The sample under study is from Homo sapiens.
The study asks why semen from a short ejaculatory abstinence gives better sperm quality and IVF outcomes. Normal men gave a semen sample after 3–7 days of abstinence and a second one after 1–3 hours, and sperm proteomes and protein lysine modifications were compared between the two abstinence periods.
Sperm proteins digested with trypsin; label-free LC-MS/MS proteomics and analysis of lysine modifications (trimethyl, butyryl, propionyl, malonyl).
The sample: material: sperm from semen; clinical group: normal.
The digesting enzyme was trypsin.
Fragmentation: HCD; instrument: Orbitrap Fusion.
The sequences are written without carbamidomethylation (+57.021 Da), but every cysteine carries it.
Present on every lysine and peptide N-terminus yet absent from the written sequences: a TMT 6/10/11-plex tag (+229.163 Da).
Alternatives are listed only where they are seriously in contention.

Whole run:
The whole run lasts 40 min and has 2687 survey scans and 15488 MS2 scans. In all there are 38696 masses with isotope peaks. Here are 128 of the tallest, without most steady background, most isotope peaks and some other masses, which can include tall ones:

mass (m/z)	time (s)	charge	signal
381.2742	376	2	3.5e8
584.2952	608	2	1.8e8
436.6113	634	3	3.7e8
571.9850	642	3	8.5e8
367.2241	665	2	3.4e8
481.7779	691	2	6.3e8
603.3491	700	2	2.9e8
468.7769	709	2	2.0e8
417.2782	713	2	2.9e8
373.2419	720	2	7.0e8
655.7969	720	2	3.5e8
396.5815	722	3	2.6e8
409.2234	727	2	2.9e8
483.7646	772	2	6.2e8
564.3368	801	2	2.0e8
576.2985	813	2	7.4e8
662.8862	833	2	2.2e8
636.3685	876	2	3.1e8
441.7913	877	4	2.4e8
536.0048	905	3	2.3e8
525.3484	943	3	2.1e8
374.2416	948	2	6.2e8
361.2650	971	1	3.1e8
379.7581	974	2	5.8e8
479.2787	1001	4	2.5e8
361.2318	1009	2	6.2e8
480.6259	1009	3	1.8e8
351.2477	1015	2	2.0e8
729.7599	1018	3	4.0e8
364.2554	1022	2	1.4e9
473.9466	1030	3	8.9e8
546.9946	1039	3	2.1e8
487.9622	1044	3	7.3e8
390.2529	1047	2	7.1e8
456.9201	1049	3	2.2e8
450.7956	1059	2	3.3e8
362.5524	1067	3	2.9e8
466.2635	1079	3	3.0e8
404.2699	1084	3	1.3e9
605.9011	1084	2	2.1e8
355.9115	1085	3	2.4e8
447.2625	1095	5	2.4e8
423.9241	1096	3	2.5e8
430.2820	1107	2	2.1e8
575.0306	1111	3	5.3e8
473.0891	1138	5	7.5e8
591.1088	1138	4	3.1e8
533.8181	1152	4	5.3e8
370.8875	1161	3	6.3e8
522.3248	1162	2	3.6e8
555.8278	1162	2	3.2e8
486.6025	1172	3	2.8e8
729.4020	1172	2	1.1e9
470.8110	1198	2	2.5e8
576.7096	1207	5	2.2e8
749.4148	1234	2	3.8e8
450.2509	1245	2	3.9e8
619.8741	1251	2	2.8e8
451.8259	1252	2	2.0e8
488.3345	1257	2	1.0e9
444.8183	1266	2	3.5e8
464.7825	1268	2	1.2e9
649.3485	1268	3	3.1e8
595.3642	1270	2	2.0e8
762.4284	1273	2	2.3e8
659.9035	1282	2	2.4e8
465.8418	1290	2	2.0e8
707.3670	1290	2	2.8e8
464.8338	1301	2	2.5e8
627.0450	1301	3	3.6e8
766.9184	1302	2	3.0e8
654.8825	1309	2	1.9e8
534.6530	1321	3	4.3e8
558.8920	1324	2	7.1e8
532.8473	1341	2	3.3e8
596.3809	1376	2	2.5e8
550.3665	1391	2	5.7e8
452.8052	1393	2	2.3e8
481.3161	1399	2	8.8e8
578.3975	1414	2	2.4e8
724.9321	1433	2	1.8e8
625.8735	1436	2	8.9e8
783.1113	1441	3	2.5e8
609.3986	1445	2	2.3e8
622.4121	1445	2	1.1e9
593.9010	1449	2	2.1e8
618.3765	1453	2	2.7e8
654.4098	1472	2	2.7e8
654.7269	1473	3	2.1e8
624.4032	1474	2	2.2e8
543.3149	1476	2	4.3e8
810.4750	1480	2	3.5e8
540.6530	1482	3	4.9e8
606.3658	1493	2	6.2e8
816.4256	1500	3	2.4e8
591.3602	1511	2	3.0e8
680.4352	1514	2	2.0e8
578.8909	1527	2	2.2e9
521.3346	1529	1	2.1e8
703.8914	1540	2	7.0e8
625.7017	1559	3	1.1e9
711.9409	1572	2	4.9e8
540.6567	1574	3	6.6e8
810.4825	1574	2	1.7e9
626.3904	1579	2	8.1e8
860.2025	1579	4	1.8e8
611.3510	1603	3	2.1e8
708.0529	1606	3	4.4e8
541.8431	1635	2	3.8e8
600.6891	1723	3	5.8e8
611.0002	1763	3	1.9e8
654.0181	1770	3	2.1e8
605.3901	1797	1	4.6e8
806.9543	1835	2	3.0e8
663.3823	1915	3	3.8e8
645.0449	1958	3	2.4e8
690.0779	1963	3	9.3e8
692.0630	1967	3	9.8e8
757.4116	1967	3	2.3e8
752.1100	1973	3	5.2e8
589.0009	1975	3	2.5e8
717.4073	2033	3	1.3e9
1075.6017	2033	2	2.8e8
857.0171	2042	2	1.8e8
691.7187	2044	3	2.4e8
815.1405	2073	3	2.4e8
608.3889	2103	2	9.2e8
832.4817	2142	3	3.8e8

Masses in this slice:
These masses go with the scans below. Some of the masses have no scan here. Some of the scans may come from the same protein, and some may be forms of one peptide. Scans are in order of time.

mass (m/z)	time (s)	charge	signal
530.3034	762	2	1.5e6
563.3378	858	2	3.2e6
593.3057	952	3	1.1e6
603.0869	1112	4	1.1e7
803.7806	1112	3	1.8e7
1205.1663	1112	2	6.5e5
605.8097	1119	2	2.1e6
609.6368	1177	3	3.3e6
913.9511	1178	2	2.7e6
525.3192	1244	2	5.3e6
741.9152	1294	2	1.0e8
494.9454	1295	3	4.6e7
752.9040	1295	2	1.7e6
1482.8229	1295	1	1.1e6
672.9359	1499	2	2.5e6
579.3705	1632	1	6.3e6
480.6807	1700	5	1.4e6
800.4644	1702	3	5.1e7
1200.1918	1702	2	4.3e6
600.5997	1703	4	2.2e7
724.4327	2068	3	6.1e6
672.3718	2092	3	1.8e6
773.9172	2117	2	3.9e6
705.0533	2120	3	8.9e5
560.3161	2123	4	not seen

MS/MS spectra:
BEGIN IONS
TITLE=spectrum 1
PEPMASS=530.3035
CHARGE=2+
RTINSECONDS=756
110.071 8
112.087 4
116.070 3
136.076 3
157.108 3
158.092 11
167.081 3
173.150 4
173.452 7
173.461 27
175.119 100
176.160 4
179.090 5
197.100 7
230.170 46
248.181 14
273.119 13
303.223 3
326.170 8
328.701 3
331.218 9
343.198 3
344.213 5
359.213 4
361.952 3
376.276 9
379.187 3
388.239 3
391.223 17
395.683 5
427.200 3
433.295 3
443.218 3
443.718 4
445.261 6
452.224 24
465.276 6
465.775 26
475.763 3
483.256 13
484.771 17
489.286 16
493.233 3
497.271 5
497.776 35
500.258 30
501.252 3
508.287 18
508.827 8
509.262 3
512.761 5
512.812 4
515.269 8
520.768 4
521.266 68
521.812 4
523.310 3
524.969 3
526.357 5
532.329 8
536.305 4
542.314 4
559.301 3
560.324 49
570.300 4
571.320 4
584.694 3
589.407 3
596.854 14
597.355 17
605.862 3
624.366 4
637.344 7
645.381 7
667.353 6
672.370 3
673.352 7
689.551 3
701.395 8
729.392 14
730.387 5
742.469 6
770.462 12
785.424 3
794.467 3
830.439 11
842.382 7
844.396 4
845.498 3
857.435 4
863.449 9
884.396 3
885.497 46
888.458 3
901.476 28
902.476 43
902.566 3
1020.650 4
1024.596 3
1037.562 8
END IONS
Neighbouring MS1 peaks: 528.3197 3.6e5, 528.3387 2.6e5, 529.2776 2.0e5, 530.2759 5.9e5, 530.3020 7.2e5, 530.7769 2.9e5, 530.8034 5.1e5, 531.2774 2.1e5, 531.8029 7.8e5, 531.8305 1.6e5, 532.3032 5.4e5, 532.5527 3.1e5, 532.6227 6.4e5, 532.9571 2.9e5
Possible peptides:
1. TGTAPLDR (secure)
Protein: Mitochondrial carrier protein SCaMC-3L (SLC25A41, Q8N5S1) (or a close relative)
Peak identities: 175.119 -> y1; 560.324 -> b4; 885.497 -> b7; 230.170 -> whole tag; 489.286 -> b3; 729.392 -> y7; 483.256 -> y4-NH3; 273.119 -> y2-NH3; 770.462 -> b6; 158.092 -> y1-NH3; 331.218 -> b1; 532.329 -> a4; 326.170 -> int. PLD; 742.469 -> a6; 112.087 -> R-NH3 immonium; 542.314 -> b4-H2O; 571.320 -> y5; 388.239 -> b2; 157.108 -> y1-H2O; 303.223 -> a1; 672.370 -> y6

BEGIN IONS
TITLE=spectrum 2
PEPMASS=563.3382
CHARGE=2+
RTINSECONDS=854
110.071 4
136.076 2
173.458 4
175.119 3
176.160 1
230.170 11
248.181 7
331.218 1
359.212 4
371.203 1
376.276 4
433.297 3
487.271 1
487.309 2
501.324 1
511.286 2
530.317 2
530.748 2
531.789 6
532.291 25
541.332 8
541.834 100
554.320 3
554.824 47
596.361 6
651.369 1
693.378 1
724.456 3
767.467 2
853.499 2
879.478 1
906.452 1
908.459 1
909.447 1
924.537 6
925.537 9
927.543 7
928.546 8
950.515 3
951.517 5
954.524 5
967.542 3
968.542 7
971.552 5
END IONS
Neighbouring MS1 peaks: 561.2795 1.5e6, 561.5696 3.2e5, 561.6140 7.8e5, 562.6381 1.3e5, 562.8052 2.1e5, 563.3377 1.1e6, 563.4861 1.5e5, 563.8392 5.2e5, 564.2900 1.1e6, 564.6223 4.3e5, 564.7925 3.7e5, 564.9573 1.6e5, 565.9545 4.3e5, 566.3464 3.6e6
Possible peptides: not identified

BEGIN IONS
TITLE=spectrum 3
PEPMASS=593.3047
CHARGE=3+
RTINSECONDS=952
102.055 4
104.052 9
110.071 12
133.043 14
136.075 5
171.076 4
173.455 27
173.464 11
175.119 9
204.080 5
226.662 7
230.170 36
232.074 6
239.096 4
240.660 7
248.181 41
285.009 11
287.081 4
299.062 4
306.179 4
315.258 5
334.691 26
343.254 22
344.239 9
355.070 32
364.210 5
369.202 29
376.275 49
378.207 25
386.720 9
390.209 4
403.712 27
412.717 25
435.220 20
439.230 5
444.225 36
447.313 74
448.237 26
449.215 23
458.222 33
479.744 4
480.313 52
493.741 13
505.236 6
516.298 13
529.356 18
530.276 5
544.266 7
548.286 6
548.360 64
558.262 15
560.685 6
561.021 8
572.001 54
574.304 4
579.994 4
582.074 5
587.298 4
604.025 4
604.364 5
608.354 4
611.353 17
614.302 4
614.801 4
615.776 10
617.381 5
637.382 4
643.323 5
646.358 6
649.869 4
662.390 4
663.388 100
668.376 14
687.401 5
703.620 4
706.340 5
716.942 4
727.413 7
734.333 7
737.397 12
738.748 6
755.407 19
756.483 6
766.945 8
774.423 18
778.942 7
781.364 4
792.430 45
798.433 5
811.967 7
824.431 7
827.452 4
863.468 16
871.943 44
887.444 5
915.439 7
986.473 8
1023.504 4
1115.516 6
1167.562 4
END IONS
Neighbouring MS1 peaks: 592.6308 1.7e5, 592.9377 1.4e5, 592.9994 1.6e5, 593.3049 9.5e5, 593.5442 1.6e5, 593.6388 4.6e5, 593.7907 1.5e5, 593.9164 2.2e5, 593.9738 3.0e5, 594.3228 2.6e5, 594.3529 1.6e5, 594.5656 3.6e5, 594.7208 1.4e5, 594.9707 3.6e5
Possible peptides:
1. IHMGSCAEN(+0.98)TAK (secure)
Protein: Acetyl-CoA acetyltransferase, mitochondrial (ACAT1, P24752)
Peak identities: 663.388 -> y4; 447.313 -> y2; 548.360 -> y3; 480.313 -> b2; 376.275 -> y1; 792.430 -> y5; 230.170 -> whole tag; 458.222 -> b6++; 369.202 -> b5-H2O++; 334.691 -> b4++; 378.207 -> b5++; 449.215 -> b6-H2O++; 343.254 -> b1; 755.407 -> b5; 774.423 -> y5-H2O; 611.353 -> b3; 863.468 -> y6; 558.262 -> b8++; 133.043 -> C(cam) immonium; 668.376 -> b4; 493.741 -> b7++; 737.397 -> b5-H2O; 110.071 -> H immonium; 615.776 -> b9++; 104.052 -> M immonium; 986.473 -> b7; 915.439 -> b6; 240.660 -> b2++; 727.413 -> a5; 232.074 -> int. CA; 646.358 -> y4-NH3; 1115.516 -> b8; 315.258 -> a1; 887.444 -> a6; 204.080 -> int. CA-CO; 587.298 -> prec-H2O+++; 1023.504 -> y7; 306.179 -> b3++; 102.055 -> E immonium

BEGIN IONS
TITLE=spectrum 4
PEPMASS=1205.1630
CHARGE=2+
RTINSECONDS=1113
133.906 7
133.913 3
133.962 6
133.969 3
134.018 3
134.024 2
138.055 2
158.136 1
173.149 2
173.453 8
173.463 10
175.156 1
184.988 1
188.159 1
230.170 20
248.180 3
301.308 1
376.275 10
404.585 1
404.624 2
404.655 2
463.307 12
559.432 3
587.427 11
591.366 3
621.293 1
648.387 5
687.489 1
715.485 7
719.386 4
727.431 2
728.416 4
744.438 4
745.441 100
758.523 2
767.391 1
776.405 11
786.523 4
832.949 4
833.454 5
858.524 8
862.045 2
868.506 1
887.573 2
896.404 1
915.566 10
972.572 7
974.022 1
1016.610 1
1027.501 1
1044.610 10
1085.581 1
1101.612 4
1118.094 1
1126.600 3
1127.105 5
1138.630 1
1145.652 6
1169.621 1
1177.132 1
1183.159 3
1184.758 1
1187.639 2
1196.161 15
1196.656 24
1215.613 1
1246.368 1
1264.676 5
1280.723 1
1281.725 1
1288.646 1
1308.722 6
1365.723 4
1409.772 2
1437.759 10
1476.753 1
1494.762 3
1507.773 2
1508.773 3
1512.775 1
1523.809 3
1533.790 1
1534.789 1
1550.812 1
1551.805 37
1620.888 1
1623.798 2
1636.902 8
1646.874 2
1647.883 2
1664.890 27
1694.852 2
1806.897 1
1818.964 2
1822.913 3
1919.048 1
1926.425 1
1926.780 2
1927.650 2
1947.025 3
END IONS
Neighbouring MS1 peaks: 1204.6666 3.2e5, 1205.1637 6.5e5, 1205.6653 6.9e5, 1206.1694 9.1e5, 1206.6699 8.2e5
Possible peptides:
1. KQAEETYENIPGQSK (secure)
Protein: Importin-5 (IPO5, O00410)
Peak identities: 745.441 -> y5; 1551.805 -> b9; 1664.890 -> b10; 1196.656 -> prec-NH3++; 230.170 -> whole tag; 1196.161 -> prec-H2O++; 463.307 -> y2; 587.427 -> b1; 776.405 -> b9++; 376.275 -> y1; 1044.610 -> b5; 1437.759 -> b8; 915.566 -> b4; 1636.902 -> a10; 858.524 -> y6; 972.572 -> y7; 715.485 -> b2; 1308.722 -> b7; 1145.652 -> b6; 1264.676 -> y9; 833.454 -> b10++ isotope; 648.387 -> y4; 786.523 -> b3; 1101.612 -> y8; 832.949 -> b10++; 1365.723 -> y10; 719.386 -> b8++; 728.416 -> y5-NH3; 1822.913 -> y14; 1494.762 -> y11; 559.432 -> a1; 1947.025 -> b13; 1523.809 -> a9; 591.366 -> y3; 1647.883 -> b10-H2O isotope; 1646.874 -> b10-H2O; 1623.798 -> y12; 1694.852 -> y13; 1818.964 -> b12; 1409.772 -> a8; 758.523 -> a3; 887.573 -> a4; 727.431 -> y5-H2O; 1281.725 -> a7 isotope; 1016.610 -> a5; 1534.789 -> b9-NH3; 1476.753 -> y11-H2O; 687.489 -> a2; 1280.723 -> a7; 974.022 -> b13++; 1533.790 -> b9-H2O

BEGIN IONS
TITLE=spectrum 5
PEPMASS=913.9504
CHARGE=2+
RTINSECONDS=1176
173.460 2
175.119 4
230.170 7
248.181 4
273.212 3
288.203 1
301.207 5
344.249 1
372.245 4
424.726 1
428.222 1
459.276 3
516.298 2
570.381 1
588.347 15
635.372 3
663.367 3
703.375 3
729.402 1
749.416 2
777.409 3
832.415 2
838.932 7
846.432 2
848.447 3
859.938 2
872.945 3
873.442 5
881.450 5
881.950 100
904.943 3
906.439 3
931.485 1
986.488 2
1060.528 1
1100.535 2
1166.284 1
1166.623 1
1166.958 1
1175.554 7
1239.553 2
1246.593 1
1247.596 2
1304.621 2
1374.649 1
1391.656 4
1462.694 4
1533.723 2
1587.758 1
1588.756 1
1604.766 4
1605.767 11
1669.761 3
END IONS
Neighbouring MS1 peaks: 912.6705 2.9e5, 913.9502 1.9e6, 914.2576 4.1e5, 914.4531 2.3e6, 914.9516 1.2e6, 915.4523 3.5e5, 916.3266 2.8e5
Possible peptides:
1. AASGFNAM(+15.99)EDAQTLR (secure)
Protein: Annexin A4 (ANXA4, P09525)
Peak identities: 881.950 -> prec-CH4SO++; 588.347 -> y5; 230.170 -> whole tag; 1175.554 -> b10-CH4SO; 301.207 -> b1; 372.245 -> b2; 1462.694 -> y14-CH4SO; 175.119 -> y1; 1391.656 -> y13-CH4SO; 848.447 -> b7; 635.372 -> a5; 777.409 -> b6; 273.212 -> a1; 459.276 -> b3; 663.367 -> b5; 904.943 -> prec-H2O++; 703.375 -> y6; 516.298 -> b4; 749.416 -> a6; 1304.621 -> y12-CH4SO; 986.488 -> y9-CH4SO; 1239.553 -> b10; 832.415 -> y7; 1100.535 -> y10-CH4SO; 1247.596 -> y11-CH4SO; 344.249 -> a2; 1374.649 -> b12-CH4SO; 931.485 -> b8-CH4SO; 1246.593 -> b11-CH4SO; 1060.528 -> b9-CH4SO; 288.203 -> y2

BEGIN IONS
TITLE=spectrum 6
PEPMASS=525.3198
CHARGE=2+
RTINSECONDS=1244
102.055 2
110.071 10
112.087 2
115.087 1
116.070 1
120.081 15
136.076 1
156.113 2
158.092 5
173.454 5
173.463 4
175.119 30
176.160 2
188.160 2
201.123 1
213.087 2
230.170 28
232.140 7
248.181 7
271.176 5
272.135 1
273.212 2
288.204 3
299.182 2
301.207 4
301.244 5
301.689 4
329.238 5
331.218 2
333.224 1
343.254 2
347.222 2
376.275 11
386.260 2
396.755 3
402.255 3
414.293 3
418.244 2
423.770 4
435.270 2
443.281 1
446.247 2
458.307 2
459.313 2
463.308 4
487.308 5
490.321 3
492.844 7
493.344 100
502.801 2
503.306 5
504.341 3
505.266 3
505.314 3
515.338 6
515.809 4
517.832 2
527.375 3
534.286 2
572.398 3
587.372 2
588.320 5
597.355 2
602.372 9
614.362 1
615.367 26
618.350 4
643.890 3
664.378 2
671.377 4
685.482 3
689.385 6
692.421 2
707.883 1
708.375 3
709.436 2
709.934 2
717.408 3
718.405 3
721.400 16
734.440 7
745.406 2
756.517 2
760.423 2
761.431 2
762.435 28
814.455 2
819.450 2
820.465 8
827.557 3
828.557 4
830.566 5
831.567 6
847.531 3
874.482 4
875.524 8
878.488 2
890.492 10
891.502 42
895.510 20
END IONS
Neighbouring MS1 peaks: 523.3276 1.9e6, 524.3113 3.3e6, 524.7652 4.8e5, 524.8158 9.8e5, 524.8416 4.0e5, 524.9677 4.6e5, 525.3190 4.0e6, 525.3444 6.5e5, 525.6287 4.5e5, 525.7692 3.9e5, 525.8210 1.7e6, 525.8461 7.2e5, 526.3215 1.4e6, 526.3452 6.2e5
Possible peptides:
1. VGTQFIR (secure)
Protein: Broad substrate specificity ATP-binding cassette transporter ABCG2 (ABCG2, Q9UNQ0)
Peak identities: 175.119 -> y1; 762.435 -> b5; 230.170 -> whole tag; 615.367 -> b4; 721.400 -> y6; 120.081 -> F immonium; 875.524 -> b6; 734.440 -> a5; 301.244 -> a1; 329.238 -> b1; 158.092 -> y1-NH3; 487.308 -> b3; 271.176 -> y2-NH3; 288.204 -> y2; 386.260 -> b2; 459.313 -> a3; 664.378 -> y5; 587.372 -> a4; 745.406 -> b5-NH3; 418.244 -> y3-NH3; 112.087 -> R-NH3 immonium; 597.355 -> b4-H2O; 435.270 -> y3
Probably mixed in: GSMIAAPDPEK, charge 3, m/z 525.29; its peaks: 376.275 -> y1; 505.266 -> b3; 602.372 -> y3; 618.350 -> b4; 689.385 -> b5; 760.423 -> b6; 814.455 -> y5

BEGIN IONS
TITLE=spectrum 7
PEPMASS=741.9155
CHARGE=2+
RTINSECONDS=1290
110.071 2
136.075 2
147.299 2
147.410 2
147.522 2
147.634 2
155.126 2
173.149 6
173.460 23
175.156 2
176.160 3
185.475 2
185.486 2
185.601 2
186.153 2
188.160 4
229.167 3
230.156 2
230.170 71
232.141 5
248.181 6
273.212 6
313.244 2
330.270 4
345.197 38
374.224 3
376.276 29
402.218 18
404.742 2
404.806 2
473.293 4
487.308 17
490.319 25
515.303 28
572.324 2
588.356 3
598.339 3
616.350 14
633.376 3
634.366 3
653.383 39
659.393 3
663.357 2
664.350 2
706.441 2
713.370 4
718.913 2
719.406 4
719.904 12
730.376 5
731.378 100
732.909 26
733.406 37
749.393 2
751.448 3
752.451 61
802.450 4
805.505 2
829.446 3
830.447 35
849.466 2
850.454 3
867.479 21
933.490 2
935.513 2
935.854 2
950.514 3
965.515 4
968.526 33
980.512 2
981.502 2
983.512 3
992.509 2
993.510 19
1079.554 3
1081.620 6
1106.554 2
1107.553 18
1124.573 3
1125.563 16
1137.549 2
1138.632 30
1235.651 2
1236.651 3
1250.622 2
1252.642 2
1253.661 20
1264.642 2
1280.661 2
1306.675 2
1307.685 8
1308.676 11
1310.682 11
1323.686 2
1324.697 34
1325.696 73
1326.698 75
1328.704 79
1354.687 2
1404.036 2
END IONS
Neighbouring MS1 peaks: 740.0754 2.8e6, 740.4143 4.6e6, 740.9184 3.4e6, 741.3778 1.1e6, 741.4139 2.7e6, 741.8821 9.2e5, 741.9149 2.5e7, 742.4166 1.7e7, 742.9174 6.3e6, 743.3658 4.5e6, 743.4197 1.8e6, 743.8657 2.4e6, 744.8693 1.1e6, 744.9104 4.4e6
Possible peptides:
1. DGLTDVYNK (secure)
Protein: Acetyl-CoA acetyltransferase, mitochondrial (ACAT1, P24752)
Peak identities: 731.378 -> b5; 230.170 -> whole tag; 752.451 -> y4; 653.383 -> y3; 345.197 -> b1; 733.406 -> prec-NH3++; 830.447 -> b6; 968.526 -> y6; 1138.632 -> y8; 376.276 -> y1; 515.303 -> b3; 732.909 -> prec-H2O++; 490.319 -> y2; 867.479 -> y5; 993.510 -> b7; 402.218 -> b2; 1107.553 -> b8; 487.308 -> a3; 616.350 -> b4; 473.293 -> y2-NH3; 965.515 -> a7; 713.370 -> b5-H2O; 802.450 -> a6; 598.339 -> b4-H2O; 1079.554 -> a8; 374.224 -> a2; 950.514 -> y6-H2O; 850.454 -> y5-NH3; 588.356 -> a4; 849.466 -> y5-H2O; 136.075 -> Y immonium

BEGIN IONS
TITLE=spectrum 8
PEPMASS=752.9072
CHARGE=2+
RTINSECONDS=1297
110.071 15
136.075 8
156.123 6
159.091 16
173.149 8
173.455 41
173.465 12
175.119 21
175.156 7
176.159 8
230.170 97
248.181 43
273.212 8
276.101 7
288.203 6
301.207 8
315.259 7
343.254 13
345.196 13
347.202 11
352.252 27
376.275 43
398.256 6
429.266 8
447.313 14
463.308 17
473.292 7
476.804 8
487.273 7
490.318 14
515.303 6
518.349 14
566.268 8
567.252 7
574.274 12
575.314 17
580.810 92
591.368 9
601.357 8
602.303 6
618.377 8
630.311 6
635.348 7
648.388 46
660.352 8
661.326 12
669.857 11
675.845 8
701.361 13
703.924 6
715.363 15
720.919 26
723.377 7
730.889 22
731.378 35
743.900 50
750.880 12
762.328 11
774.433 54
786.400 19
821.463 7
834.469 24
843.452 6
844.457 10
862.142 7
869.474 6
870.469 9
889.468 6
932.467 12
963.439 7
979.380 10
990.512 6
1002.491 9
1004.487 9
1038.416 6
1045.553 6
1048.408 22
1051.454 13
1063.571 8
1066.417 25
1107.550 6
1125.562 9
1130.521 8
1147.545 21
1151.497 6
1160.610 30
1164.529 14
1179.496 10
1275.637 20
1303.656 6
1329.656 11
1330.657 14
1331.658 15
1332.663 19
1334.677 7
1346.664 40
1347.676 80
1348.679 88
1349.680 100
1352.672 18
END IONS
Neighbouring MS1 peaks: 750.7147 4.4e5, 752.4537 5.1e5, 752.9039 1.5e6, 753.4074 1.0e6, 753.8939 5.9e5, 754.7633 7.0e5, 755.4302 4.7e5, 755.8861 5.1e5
Possible peptides: none found

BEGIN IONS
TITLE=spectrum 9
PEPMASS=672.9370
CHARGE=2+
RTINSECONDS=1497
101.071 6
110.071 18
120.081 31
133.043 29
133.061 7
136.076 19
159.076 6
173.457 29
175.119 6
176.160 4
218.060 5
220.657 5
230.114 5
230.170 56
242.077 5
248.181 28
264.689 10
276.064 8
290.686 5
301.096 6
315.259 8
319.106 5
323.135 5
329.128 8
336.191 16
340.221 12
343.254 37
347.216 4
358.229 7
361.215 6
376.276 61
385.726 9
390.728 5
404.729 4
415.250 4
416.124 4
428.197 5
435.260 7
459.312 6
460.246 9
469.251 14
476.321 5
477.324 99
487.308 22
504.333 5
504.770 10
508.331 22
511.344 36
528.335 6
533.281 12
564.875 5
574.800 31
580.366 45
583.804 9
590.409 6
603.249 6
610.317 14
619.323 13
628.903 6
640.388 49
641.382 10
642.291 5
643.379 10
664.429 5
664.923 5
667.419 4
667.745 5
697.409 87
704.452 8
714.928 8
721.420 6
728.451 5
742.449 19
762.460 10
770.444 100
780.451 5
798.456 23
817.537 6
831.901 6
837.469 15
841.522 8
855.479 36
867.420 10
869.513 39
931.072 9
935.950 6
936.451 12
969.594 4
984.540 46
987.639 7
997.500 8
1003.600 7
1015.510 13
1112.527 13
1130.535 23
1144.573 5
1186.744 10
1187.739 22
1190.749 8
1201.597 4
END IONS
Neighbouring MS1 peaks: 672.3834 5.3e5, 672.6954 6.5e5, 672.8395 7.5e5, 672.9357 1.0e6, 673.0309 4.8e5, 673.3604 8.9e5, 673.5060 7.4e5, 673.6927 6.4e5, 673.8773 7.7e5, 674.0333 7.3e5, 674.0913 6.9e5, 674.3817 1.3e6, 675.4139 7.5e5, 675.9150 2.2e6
Possible peptides:
1. QGLLSLQK (probable)
Protein: Gamma-tubulin complex component 2 (TUBGCP2, Q9BSJ2)
Peak identities: 376.276 -> y1; 230.170 -> whole tag; 487.308 -> y2-NH3; 704.452 -> y4; 987.639 -> y7; 358.229 -> b1; 817.537 -> y5; 528.335 -> b3; 101.071 -> Q immonium; 504.333 -> y2; 728.451 -> b5; 415.250 -> b2; 969.594 -> b7

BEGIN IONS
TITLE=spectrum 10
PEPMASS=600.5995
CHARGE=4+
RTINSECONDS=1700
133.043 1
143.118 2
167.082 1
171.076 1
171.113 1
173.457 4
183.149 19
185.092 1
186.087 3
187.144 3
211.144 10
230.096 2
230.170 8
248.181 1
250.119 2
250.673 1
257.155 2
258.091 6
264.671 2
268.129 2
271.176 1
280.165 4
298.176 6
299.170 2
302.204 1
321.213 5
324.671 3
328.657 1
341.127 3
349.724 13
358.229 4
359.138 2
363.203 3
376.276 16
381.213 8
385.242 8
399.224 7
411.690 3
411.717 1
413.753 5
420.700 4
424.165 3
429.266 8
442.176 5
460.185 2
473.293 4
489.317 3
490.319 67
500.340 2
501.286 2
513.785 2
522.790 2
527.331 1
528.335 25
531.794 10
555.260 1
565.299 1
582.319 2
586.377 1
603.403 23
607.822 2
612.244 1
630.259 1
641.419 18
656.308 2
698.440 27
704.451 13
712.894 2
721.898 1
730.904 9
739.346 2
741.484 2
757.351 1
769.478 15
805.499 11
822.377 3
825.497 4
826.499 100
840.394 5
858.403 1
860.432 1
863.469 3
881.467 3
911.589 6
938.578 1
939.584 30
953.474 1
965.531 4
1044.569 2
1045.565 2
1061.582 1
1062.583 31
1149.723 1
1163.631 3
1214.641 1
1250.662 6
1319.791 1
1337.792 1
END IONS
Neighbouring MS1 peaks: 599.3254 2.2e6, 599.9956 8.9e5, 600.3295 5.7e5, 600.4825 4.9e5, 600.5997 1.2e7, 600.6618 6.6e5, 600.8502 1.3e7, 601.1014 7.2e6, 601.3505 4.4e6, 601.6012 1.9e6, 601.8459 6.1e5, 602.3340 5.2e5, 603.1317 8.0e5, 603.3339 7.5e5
Possible peptides:
1. QAVLGAGLPISTPCTTINK (secure)
Protein: Acetyl-CoA acetyltransferase, mitochondrial (ACAT1, P24752)
Peak identities: 826.499 -> b7; 490.319 -> y2; 1062.583 -> y7; 939.584 -> b8; 698.440 -> b5; 528.335 -> b3; 603.403 -> y3; 183.149 -> int. LP-CO; 641.419 -> b4; 376.276 -> y1; 769.478 -> b6; 704.451 -> y4; 805.499 -> y5; 211.144 -> int. LP; 531.794 -> y7++; 730.904 -> y11++; 429.266 -> b2; 230.170 -> whole tag; 399.224 -> int. PIST; 1250.662 -> y9; 911.589 -> a8; 298.176 -> int. PIS; 258.091 -> int. PC; 473.293 -> y2-NH3; 965.531 -> y6; 280.165 -> int. PIS-H2O; 358.229 -> b1; 186.087 -> int. GAG; 341.127 -> int. TPC-H2O; 1163.631 -> y8; 359.138 -> int. TPC; 230.096 -> int. PC-CO; 460.185 -> int. TPCT; 1045.565 -> y7-NH3; 656.308 -> int. PISTPC; 500.340 -> a3; 1044.569 -> y7-H2O; 522.790 -> y7-H2O++; 582.319 -> y8++; 143.118 -> int. AV-CO; 741.484 -> a6; 299.170 -> int. LGAG; 302.204 -> y3++; 133.043 -> C(cam) immonium; 1149.723 -> b10; 171.113 -> int. AV; 586.377 -> y3-NH3; 1337.792 -> b12; 1319.791 -> b12-H2O; 721.898 -> y11-H2O++

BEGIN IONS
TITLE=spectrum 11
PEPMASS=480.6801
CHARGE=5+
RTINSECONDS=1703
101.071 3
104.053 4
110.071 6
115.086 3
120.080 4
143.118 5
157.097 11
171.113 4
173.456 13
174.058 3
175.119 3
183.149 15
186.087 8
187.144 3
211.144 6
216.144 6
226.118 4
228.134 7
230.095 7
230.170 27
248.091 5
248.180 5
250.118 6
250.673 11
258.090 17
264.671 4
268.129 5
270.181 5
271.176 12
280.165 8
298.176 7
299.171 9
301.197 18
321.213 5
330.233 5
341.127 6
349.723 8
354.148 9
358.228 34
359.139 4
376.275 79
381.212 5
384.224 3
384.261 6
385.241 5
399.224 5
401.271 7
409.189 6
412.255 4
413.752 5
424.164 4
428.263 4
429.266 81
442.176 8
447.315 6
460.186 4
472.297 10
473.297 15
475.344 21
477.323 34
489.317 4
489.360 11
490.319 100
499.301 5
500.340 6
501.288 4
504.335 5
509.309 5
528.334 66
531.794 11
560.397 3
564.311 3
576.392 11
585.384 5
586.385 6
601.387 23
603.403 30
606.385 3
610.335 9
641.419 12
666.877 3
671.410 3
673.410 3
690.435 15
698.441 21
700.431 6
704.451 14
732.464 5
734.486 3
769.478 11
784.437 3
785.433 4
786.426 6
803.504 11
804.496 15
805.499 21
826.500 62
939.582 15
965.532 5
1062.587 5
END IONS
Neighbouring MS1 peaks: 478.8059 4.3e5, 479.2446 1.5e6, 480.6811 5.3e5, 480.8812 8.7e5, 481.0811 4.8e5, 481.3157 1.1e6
Same neutral mass as scan 10, at another charge and at about the same time. Recurring here: that scan's y1, y2, y3, y4, y5, y6, y7 and y7++.
Possible peptides:
1. QAVLGAGLPISTPCTTINK (secure)
Protein: Acetyl-CoA acetyltransferase, mitochondrial (ACAT1, P24752)
Peak identities: 490.319 -> y2; 429.266 -> b2; 376.275 -> y1; 528.334 -> b3; 826.500 -> b7; 358.228 -> b1; 603.403 -> y3; 230.170 -> whole tag; 805.499 -> y5; 698.441 -> b5; 258.090 -> int. PC; 939.582 -> b8; 473.297 -> y2-NH3; 183.149 -> int. LP-CO; 704.451 -> y4; 641.419 -> b4; 531.794 -> y7++; 769.478 -> b6; 299.171 -> int. LGAG; 280.165 -> int. PIS-H2O; 186.087 -> int. GAG; 230.095 -> int. PC-CO; 228.134 -> int. IN; 401.271 -> a2; 298.176 -> int. PIS; 341.127 -> int. TPC-H2O; 211.144 -> int. LP; 500.340 -> a3; 143.118 -> int. AV-CO; 399.224 -> int. PIST; 965.532 -> y6; 1062.587 -> y7; 270.181 -> int. VLG; 330.233 -> a1; 359.139 -> int. TPC; 171.113 -> int. AV; 460.186 -> int. TPCT; 101.071 -> Q immonium

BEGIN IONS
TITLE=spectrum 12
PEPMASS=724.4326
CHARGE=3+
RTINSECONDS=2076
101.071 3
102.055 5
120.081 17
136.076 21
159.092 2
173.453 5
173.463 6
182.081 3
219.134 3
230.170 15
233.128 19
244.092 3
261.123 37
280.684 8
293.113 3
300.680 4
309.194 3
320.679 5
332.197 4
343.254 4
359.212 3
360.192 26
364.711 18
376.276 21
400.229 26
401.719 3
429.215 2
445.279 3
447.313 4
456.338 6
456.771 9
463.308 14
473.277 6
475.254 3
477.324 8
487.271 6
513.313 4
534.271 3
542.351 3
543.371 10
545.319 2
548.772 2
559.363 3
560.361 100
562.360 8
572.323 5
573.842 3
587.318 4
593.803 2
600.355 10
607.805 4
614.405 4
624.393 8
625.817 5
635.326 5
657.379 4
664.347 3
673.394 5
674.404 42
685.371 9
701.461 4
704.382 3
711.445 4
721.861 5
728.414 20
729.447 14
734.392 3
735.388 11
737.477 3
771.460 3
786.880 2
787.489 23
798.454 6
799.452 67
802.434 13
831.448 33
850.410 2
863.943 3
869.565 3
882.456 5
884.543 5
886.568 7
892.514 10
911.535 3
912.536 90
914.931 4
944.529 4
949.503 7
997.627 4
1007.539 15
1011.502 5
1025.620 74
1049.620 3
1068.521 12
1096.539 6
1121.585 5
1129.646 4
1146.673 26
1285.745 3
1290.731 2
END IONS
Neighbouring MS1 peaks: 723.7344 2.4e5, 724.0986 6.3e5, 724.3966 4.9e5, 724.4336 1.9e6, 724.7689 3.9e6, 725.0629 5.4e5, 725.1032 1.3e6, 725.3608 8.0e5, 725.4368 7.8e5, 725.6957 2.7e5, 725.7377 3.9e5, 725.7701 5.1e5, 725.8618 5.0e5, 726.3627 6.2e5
Possible peptides:
1. EQLQALIPYVLNPSK (secure)
Protein: Atlastin-3 (ATL3, Q6DD88)
Peak identities: 560.361 -> y3; 912.536 -> b6; 1025.620 -> b7; 799.452 -> b5; 674.404 -> y4; 261.123 -> int. PY; 1146.673 -> y8; 360.192 -> int. PYV; 787.489 -> y5; 376.276 -> y1; 136.076 -> Y immonium; 728.414 -> b4; 233.128 -> int. PY-CO; 230.170 -> whole tag; 463.308 -> y2; 600.355 -> b3; 280.684 -> y3++; 487.271 -> b2; 473.277 -> int. IPYV; 102.055 -> E immonium; 884.543 -> a6; 997.627 -> a7; 587.318 -> int. PYVLN; 657.379 -> y4-NH3; 1129.646 -> y8-NH3; 771.460 -> a5; 359.212 -> b1; 542.351 -> y3-H2O; 573.842 -> y8++; 1049.620 -> y7; 1285.745 -> b9; 101.071 -> Q immonium

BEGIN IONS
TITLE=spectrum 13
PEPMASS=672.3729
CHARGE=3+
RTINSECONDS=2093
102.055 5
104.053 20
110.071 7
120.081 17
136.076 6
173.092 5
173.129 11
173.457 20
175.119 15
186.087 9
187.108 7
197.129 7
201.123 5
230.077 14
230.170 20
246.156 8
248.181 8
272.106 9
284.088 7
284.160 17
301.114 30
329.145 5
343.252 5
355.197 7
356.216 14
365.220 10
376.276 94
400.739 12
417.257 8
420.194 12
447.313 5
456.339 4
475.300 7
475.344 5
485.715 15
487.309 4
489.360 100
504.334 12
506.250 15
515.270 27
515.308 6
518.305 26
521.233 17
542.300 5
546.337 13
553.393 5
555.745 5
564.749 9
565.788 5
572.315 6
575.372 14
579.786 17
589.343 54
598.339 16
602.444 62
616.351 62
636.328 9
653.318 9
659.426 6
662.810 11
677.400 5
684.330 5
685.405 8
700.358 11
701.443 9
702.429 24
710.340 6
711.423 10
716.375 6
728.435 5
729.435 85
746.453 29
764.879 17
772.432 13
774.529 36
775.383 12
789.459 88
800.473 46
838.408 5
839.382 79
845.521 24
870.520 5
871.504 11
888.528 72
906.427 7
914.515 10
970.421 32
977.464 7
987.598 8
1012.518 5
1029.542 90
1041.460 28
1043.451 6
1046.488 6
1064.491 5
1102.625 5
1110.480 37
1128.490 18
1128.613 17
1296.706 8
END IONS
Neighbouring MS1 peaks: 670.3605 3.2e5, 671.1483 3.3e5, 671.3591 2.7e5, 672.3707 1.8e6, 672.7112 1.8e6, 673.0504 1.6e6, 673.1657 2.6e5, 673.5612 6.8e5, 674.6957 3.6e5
Possible peptides:
1. M(+15.99)FEGEMASLTAILK (secure)
Protein: Ketosamine-3-kinase (FN3KRP, Q9HA64)
Peak identities: 489.360 -> y2; 376.276 -> y1; 839.382 -> b5; 602.444 -> y3; 1110.480 -> b8-H2O; 774.529 -> y5; 970.421 -> b6; 1041.460 -> b7; 104.053 -> M immonium; 230.170 -> whole tag; 1128.490 -> b8; 120.081 -> F immonium; 775.383 -> b5-CH4SO; 653.318 -> b3; 906.427 -> b6-CH4SO; 977.464 -> b7-CH4SO; 710.340 -> b4; 1064.491 -> b8-CH4SO; 102.055 -> E immonium

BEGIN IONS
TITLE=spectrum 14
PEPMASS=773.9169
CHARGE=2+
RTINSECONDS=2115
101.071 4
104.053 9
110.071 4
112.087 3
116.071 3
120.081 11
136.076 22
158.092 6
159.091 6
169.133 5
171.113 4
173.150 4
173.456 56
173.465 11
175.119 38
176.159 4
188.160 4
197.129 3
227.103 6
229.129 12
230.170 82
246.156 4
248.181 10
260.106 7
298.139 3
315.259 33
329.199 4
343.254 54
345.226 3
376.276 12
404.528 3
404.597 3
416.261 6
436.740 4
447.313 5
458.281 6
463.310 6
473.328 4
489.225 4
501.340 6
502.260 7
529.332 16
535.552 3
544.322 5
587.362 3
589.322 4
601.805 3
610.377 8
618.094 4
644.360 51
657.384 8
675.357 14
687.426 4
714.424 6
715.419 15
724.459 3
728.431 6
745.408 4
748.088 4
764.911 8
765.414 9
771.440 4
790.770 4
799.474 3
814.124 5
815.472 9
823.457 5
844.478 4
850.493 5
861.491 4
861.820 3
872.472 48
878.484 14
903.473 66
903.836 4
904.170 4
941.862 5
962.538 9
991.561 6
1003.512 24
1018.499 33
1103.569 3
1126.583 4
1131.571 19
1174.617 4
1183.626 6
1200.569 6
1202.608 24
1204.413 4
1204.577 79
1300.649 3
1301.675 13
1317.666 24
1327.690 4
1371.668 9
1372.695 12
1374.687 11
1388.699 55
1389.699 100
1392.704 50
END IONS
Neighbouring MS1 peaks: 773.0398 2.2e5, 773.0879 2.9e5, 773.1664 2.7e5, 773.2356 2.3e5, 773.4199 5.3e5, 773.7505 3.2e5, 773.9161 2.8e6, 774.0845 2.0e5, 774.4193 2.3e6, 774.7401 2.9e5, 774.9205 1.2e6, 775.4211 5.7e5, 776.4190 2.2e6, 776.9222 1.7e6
Possible peptides:
1. LWDEVMQAVAR (secure)
Protein: TRPM8 channel-associated factor 1 (TCAF1, Q9Y4C2)
Peak identities: 230.170 -> whole tag; 1204.577 -> y10; 903.473 -> y8; 343.254 -> b1; 644.360 -> b3; 872.472 -> b5; 175.119 -> y1; 315.259 -> a1; 1018.499 -> y9; 1202.608 -> b8; 1003.512 -> b6; 1131.571 -> b7; 529.332 -> b2; 675.357 -> y6; 1301.675 -> b9; 229.129 -> y2-NH3; 765.414 -> prec-H2O++ isotope; 104.053 -> M immonium; 764.911 -> prec-H2O++; 260.106 -> int. MQ; 159.091 -> W immonium; 158.092 -> y1-NH3; 416.261 -> y4; 501.340 -> a2; 544.322 -> y5; 844.478 -> a5; 101.071 -> Q immonium; 246.156 -> y2; 171.113 -> int. AV; 1174.617 -> a8; 1103.569 -> a7; 112.087 -> R-NH3 immonium; 345.226 -> y3
Probably mixed in: IDSGLYLGSGYFTAIQNLR, charge 3, m/z 773.09; its peaks: 458.281 -> b2; 714.424 -> y6; 715.419 -> b5; 815.472 -> y7; 878.484 -> b6; 962.538 -> y8; 991.561 -> b7

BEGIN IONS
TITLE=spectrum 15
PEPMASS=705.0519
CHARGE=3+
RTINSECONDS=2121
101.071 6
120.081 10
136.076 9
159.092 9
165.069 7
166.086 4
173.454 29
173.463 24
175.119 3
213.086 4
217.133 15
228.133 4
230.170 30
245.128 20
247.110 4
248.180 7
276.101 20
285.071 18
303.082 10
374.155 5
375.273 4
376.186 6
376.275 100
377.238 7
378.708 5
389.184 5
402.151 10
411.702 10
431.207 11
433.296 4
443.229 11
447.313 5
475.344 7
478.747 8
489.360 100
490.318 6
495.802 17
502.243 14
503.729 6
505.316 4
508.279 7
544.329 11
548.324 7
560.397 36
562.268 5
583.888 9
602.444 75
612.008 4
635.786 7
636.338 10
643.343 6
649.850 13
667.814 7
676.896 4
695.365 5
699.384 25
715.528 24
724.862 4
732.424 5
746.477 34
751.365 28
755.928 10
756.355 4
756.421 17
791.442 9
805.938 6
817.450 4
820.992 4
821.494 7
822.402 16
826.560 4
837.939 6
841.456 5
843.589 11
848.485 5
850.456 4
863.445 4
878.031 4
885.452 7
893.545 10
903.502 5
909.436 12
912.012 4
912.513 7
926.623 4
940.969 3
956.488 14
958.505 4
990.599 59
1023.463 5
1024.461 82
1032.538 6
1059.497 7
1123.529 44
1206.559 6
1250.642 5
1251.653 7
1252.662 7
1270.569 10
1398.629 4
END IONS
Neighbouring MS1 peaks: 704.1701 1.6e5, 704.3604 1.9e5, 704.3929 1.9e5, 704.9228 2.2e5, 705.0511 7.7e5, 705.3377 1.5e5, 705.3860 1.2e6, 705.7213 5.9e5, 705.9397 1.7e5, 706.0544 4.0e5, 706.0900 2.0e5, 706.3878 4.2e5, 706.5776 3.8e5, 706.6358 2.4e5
Possible peptides:
1. FMQDASDVM(+15.99)QLLLK (secure)
Protein: Importin-5 (IPO5, O00410)
Peak identities: 376.275 -> y1; 489.360 -> y2; 1024.461 -> b7; 602.444 -> y3; 1123.529 -> b8; 230.170 -> whole tag; 751.365 -> b4; 699.384 -> prec-NH3+++; 715.528 -> y4; 276.101 -> int. M(+15.99)Q; 822.402 -> b5; 909.436 -> b6; 843.589 -> y5; 1270.569 -> b9; 120.081 -> F immonium; 636.338 -> b3; 377.238 -> b1; 508.279 -> b2; 101.071 -> Q immonium; 1206.559 -> b9-CH4SO; 389.184 -> int. M(+15.99)QL; 826.560 -> y5-NH3; 926.623 -> y6-CH4SO; 247.110 -> int. VM(+15.99); 1398.629 -> b10

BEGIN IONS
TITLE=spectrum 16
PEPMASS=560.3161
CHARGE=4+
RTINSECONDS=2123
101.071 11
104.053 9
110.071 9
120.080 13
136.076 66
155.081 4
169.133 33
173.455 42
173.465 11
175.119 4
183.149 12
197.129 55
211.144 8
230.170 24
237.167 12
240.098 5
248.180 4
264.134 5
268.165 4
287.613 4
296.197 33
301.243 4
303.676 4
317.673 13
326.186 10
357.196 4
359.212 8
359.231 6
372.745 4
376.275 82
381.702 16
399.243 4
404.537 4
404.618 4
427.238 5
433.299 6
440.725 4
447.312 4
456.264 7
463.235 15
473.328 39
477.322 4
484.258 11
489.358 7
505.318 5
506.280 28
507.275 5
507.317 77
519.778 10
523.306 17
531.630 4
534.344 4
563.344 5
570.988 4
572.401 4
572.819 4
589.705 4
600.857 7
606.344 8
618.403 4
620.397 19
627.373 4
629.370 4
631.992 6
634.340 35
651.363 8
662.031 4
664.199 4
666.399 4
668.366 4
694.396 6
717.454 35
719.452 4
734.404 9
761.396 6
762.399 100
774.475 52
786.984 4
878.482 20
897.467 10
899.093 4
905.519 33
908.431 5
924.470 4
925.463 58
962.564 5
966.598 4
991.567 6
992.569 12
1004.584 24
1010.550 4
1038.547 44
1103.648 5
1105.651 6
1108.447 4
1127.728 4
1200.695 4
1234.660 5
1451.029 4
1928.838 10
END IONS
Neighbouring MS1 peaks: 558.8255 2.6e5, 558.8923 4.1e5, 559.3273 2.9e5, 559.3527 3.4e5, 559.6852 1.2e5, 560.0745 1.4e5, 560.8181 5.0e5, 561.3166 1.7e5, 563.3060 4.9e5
Possible peptides:
1. EFQQYLPVVMGPLMK (secure)
Protein: Importin-5 (IPO5, O00410)
Peak identities: 762.399 -> b4; 376.275 -> y1; 507.317 -> y2; 136.076 -> Y immonium; 925.463 -> b5; 197.129 -> int. PV; 774.475 -> y5; 1038.547 -> b6; 634.340 -> b3; 717.454 -> y4; 296.197 -> int. PVV; 169.133 -> int. PV-CO; 905.519 -> y6; 506.280 -> b2; 1004.584 -> y7; 230.170 -> whole tag; 620.397 -> y3; 120.080 -> F immonium; 183.149 -> int. LP-CO; 484.258 -> int. PVVMG; 101.071 -> Q immonium; 897.467 -> a5; 734.404 -> a4; 104.053 -> M immonium; 211.144 -> int. LP; 359.212 -> b1; 606.344 -> a3; 600.857 -> y9++; 359.231 -> y4++; 908.431 -> b5-NH3; 427.238 -> int. PVVM; 1234.660 -> b8; 1103.648 -> y8; 268.165 -> int. GPL; 155.081 -> int. GP; 1200.695 -> y9; 1010.550 -> a6

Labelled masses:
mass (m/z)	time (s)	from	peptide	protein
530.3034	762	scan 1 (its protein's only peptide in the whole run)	TGTAPLDR	SLC25A41 (or a close relative) (rests on one peptide)
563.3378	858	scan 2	unassigned	-
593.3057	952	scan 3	IHMGSCAEN(+0.98)TAK	ACAT1
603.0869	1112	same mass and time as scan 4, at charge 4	KQAEETYENIPGQSK	IPO5
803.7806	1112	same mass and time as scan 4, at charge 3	KQAEETYENIPGQSK	IPO5
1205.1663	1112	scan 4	KQAEETYENIPGQSK	IPO5
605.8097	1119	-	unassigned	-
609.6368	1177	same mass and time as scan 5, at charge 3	AASGFNAM(+15.99)EDAQTLR	ANXA4
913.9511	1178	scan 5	AASGFNAM(+15.99)EDAQTLR	ANXA4
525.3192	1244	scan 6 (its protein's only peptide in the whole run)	VGTQFIR	ABCG2 (rests on one peptide)
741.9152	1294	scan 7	DGLTDVYNK	ACAT1
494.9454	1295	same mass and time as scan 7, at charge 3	DGLTDVYNK	ACAT1
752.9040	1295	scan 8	unassigned	-
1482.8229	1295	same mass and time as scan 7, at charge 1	DGLTDVYNK	ACAT1
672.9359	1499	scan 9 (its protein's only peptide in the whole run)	QGLLSLQK	TUBGCP2 (rests on one peptide)
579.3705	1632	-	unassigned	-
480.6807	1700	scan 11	QAVLGAGLPISTPCTTINK	ACAT1
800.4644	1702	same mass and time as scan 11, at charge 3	QAVLGAGLPISTPCTTINK	ACAT1
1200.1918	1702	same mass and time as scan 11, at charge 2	QAVLGAGLPISTPCTTINK	ACAT1
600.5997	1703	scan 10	QAVLGAGLPISTPCTTINK	ACAT1
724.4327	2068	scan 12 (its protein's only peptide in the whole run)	EQLQALIPYVLNPSK	ATL3 (rests on one peptide)
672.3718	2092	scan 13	M(+15.99)FEGEMASLTAILK	FN3KRP
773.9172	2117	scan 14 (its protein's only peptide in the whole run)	LWDEVMQAVAR	TCAF1 (rests on one peptide)
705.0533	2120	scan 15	FMQDASDVM(+15.99)QLLLK	IPO5
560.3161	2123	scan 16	EFQQYLPVVMGPLMK	IPO5

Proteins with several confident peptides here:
- Scans 3, 7, 10 and 11: 3 peptides of Acetyl-CoA acetyltransferase, mitochondrial (ACAT1, P24752). These scans cover residues 106-124 and 182-202 of its 427 residues.
- Scans 4, 15 and 16: 3 peptides of Importin-5 (IPO5, O00410). These scans cover residues 27-41, 573-586 and 618-632 of its 1097 residues.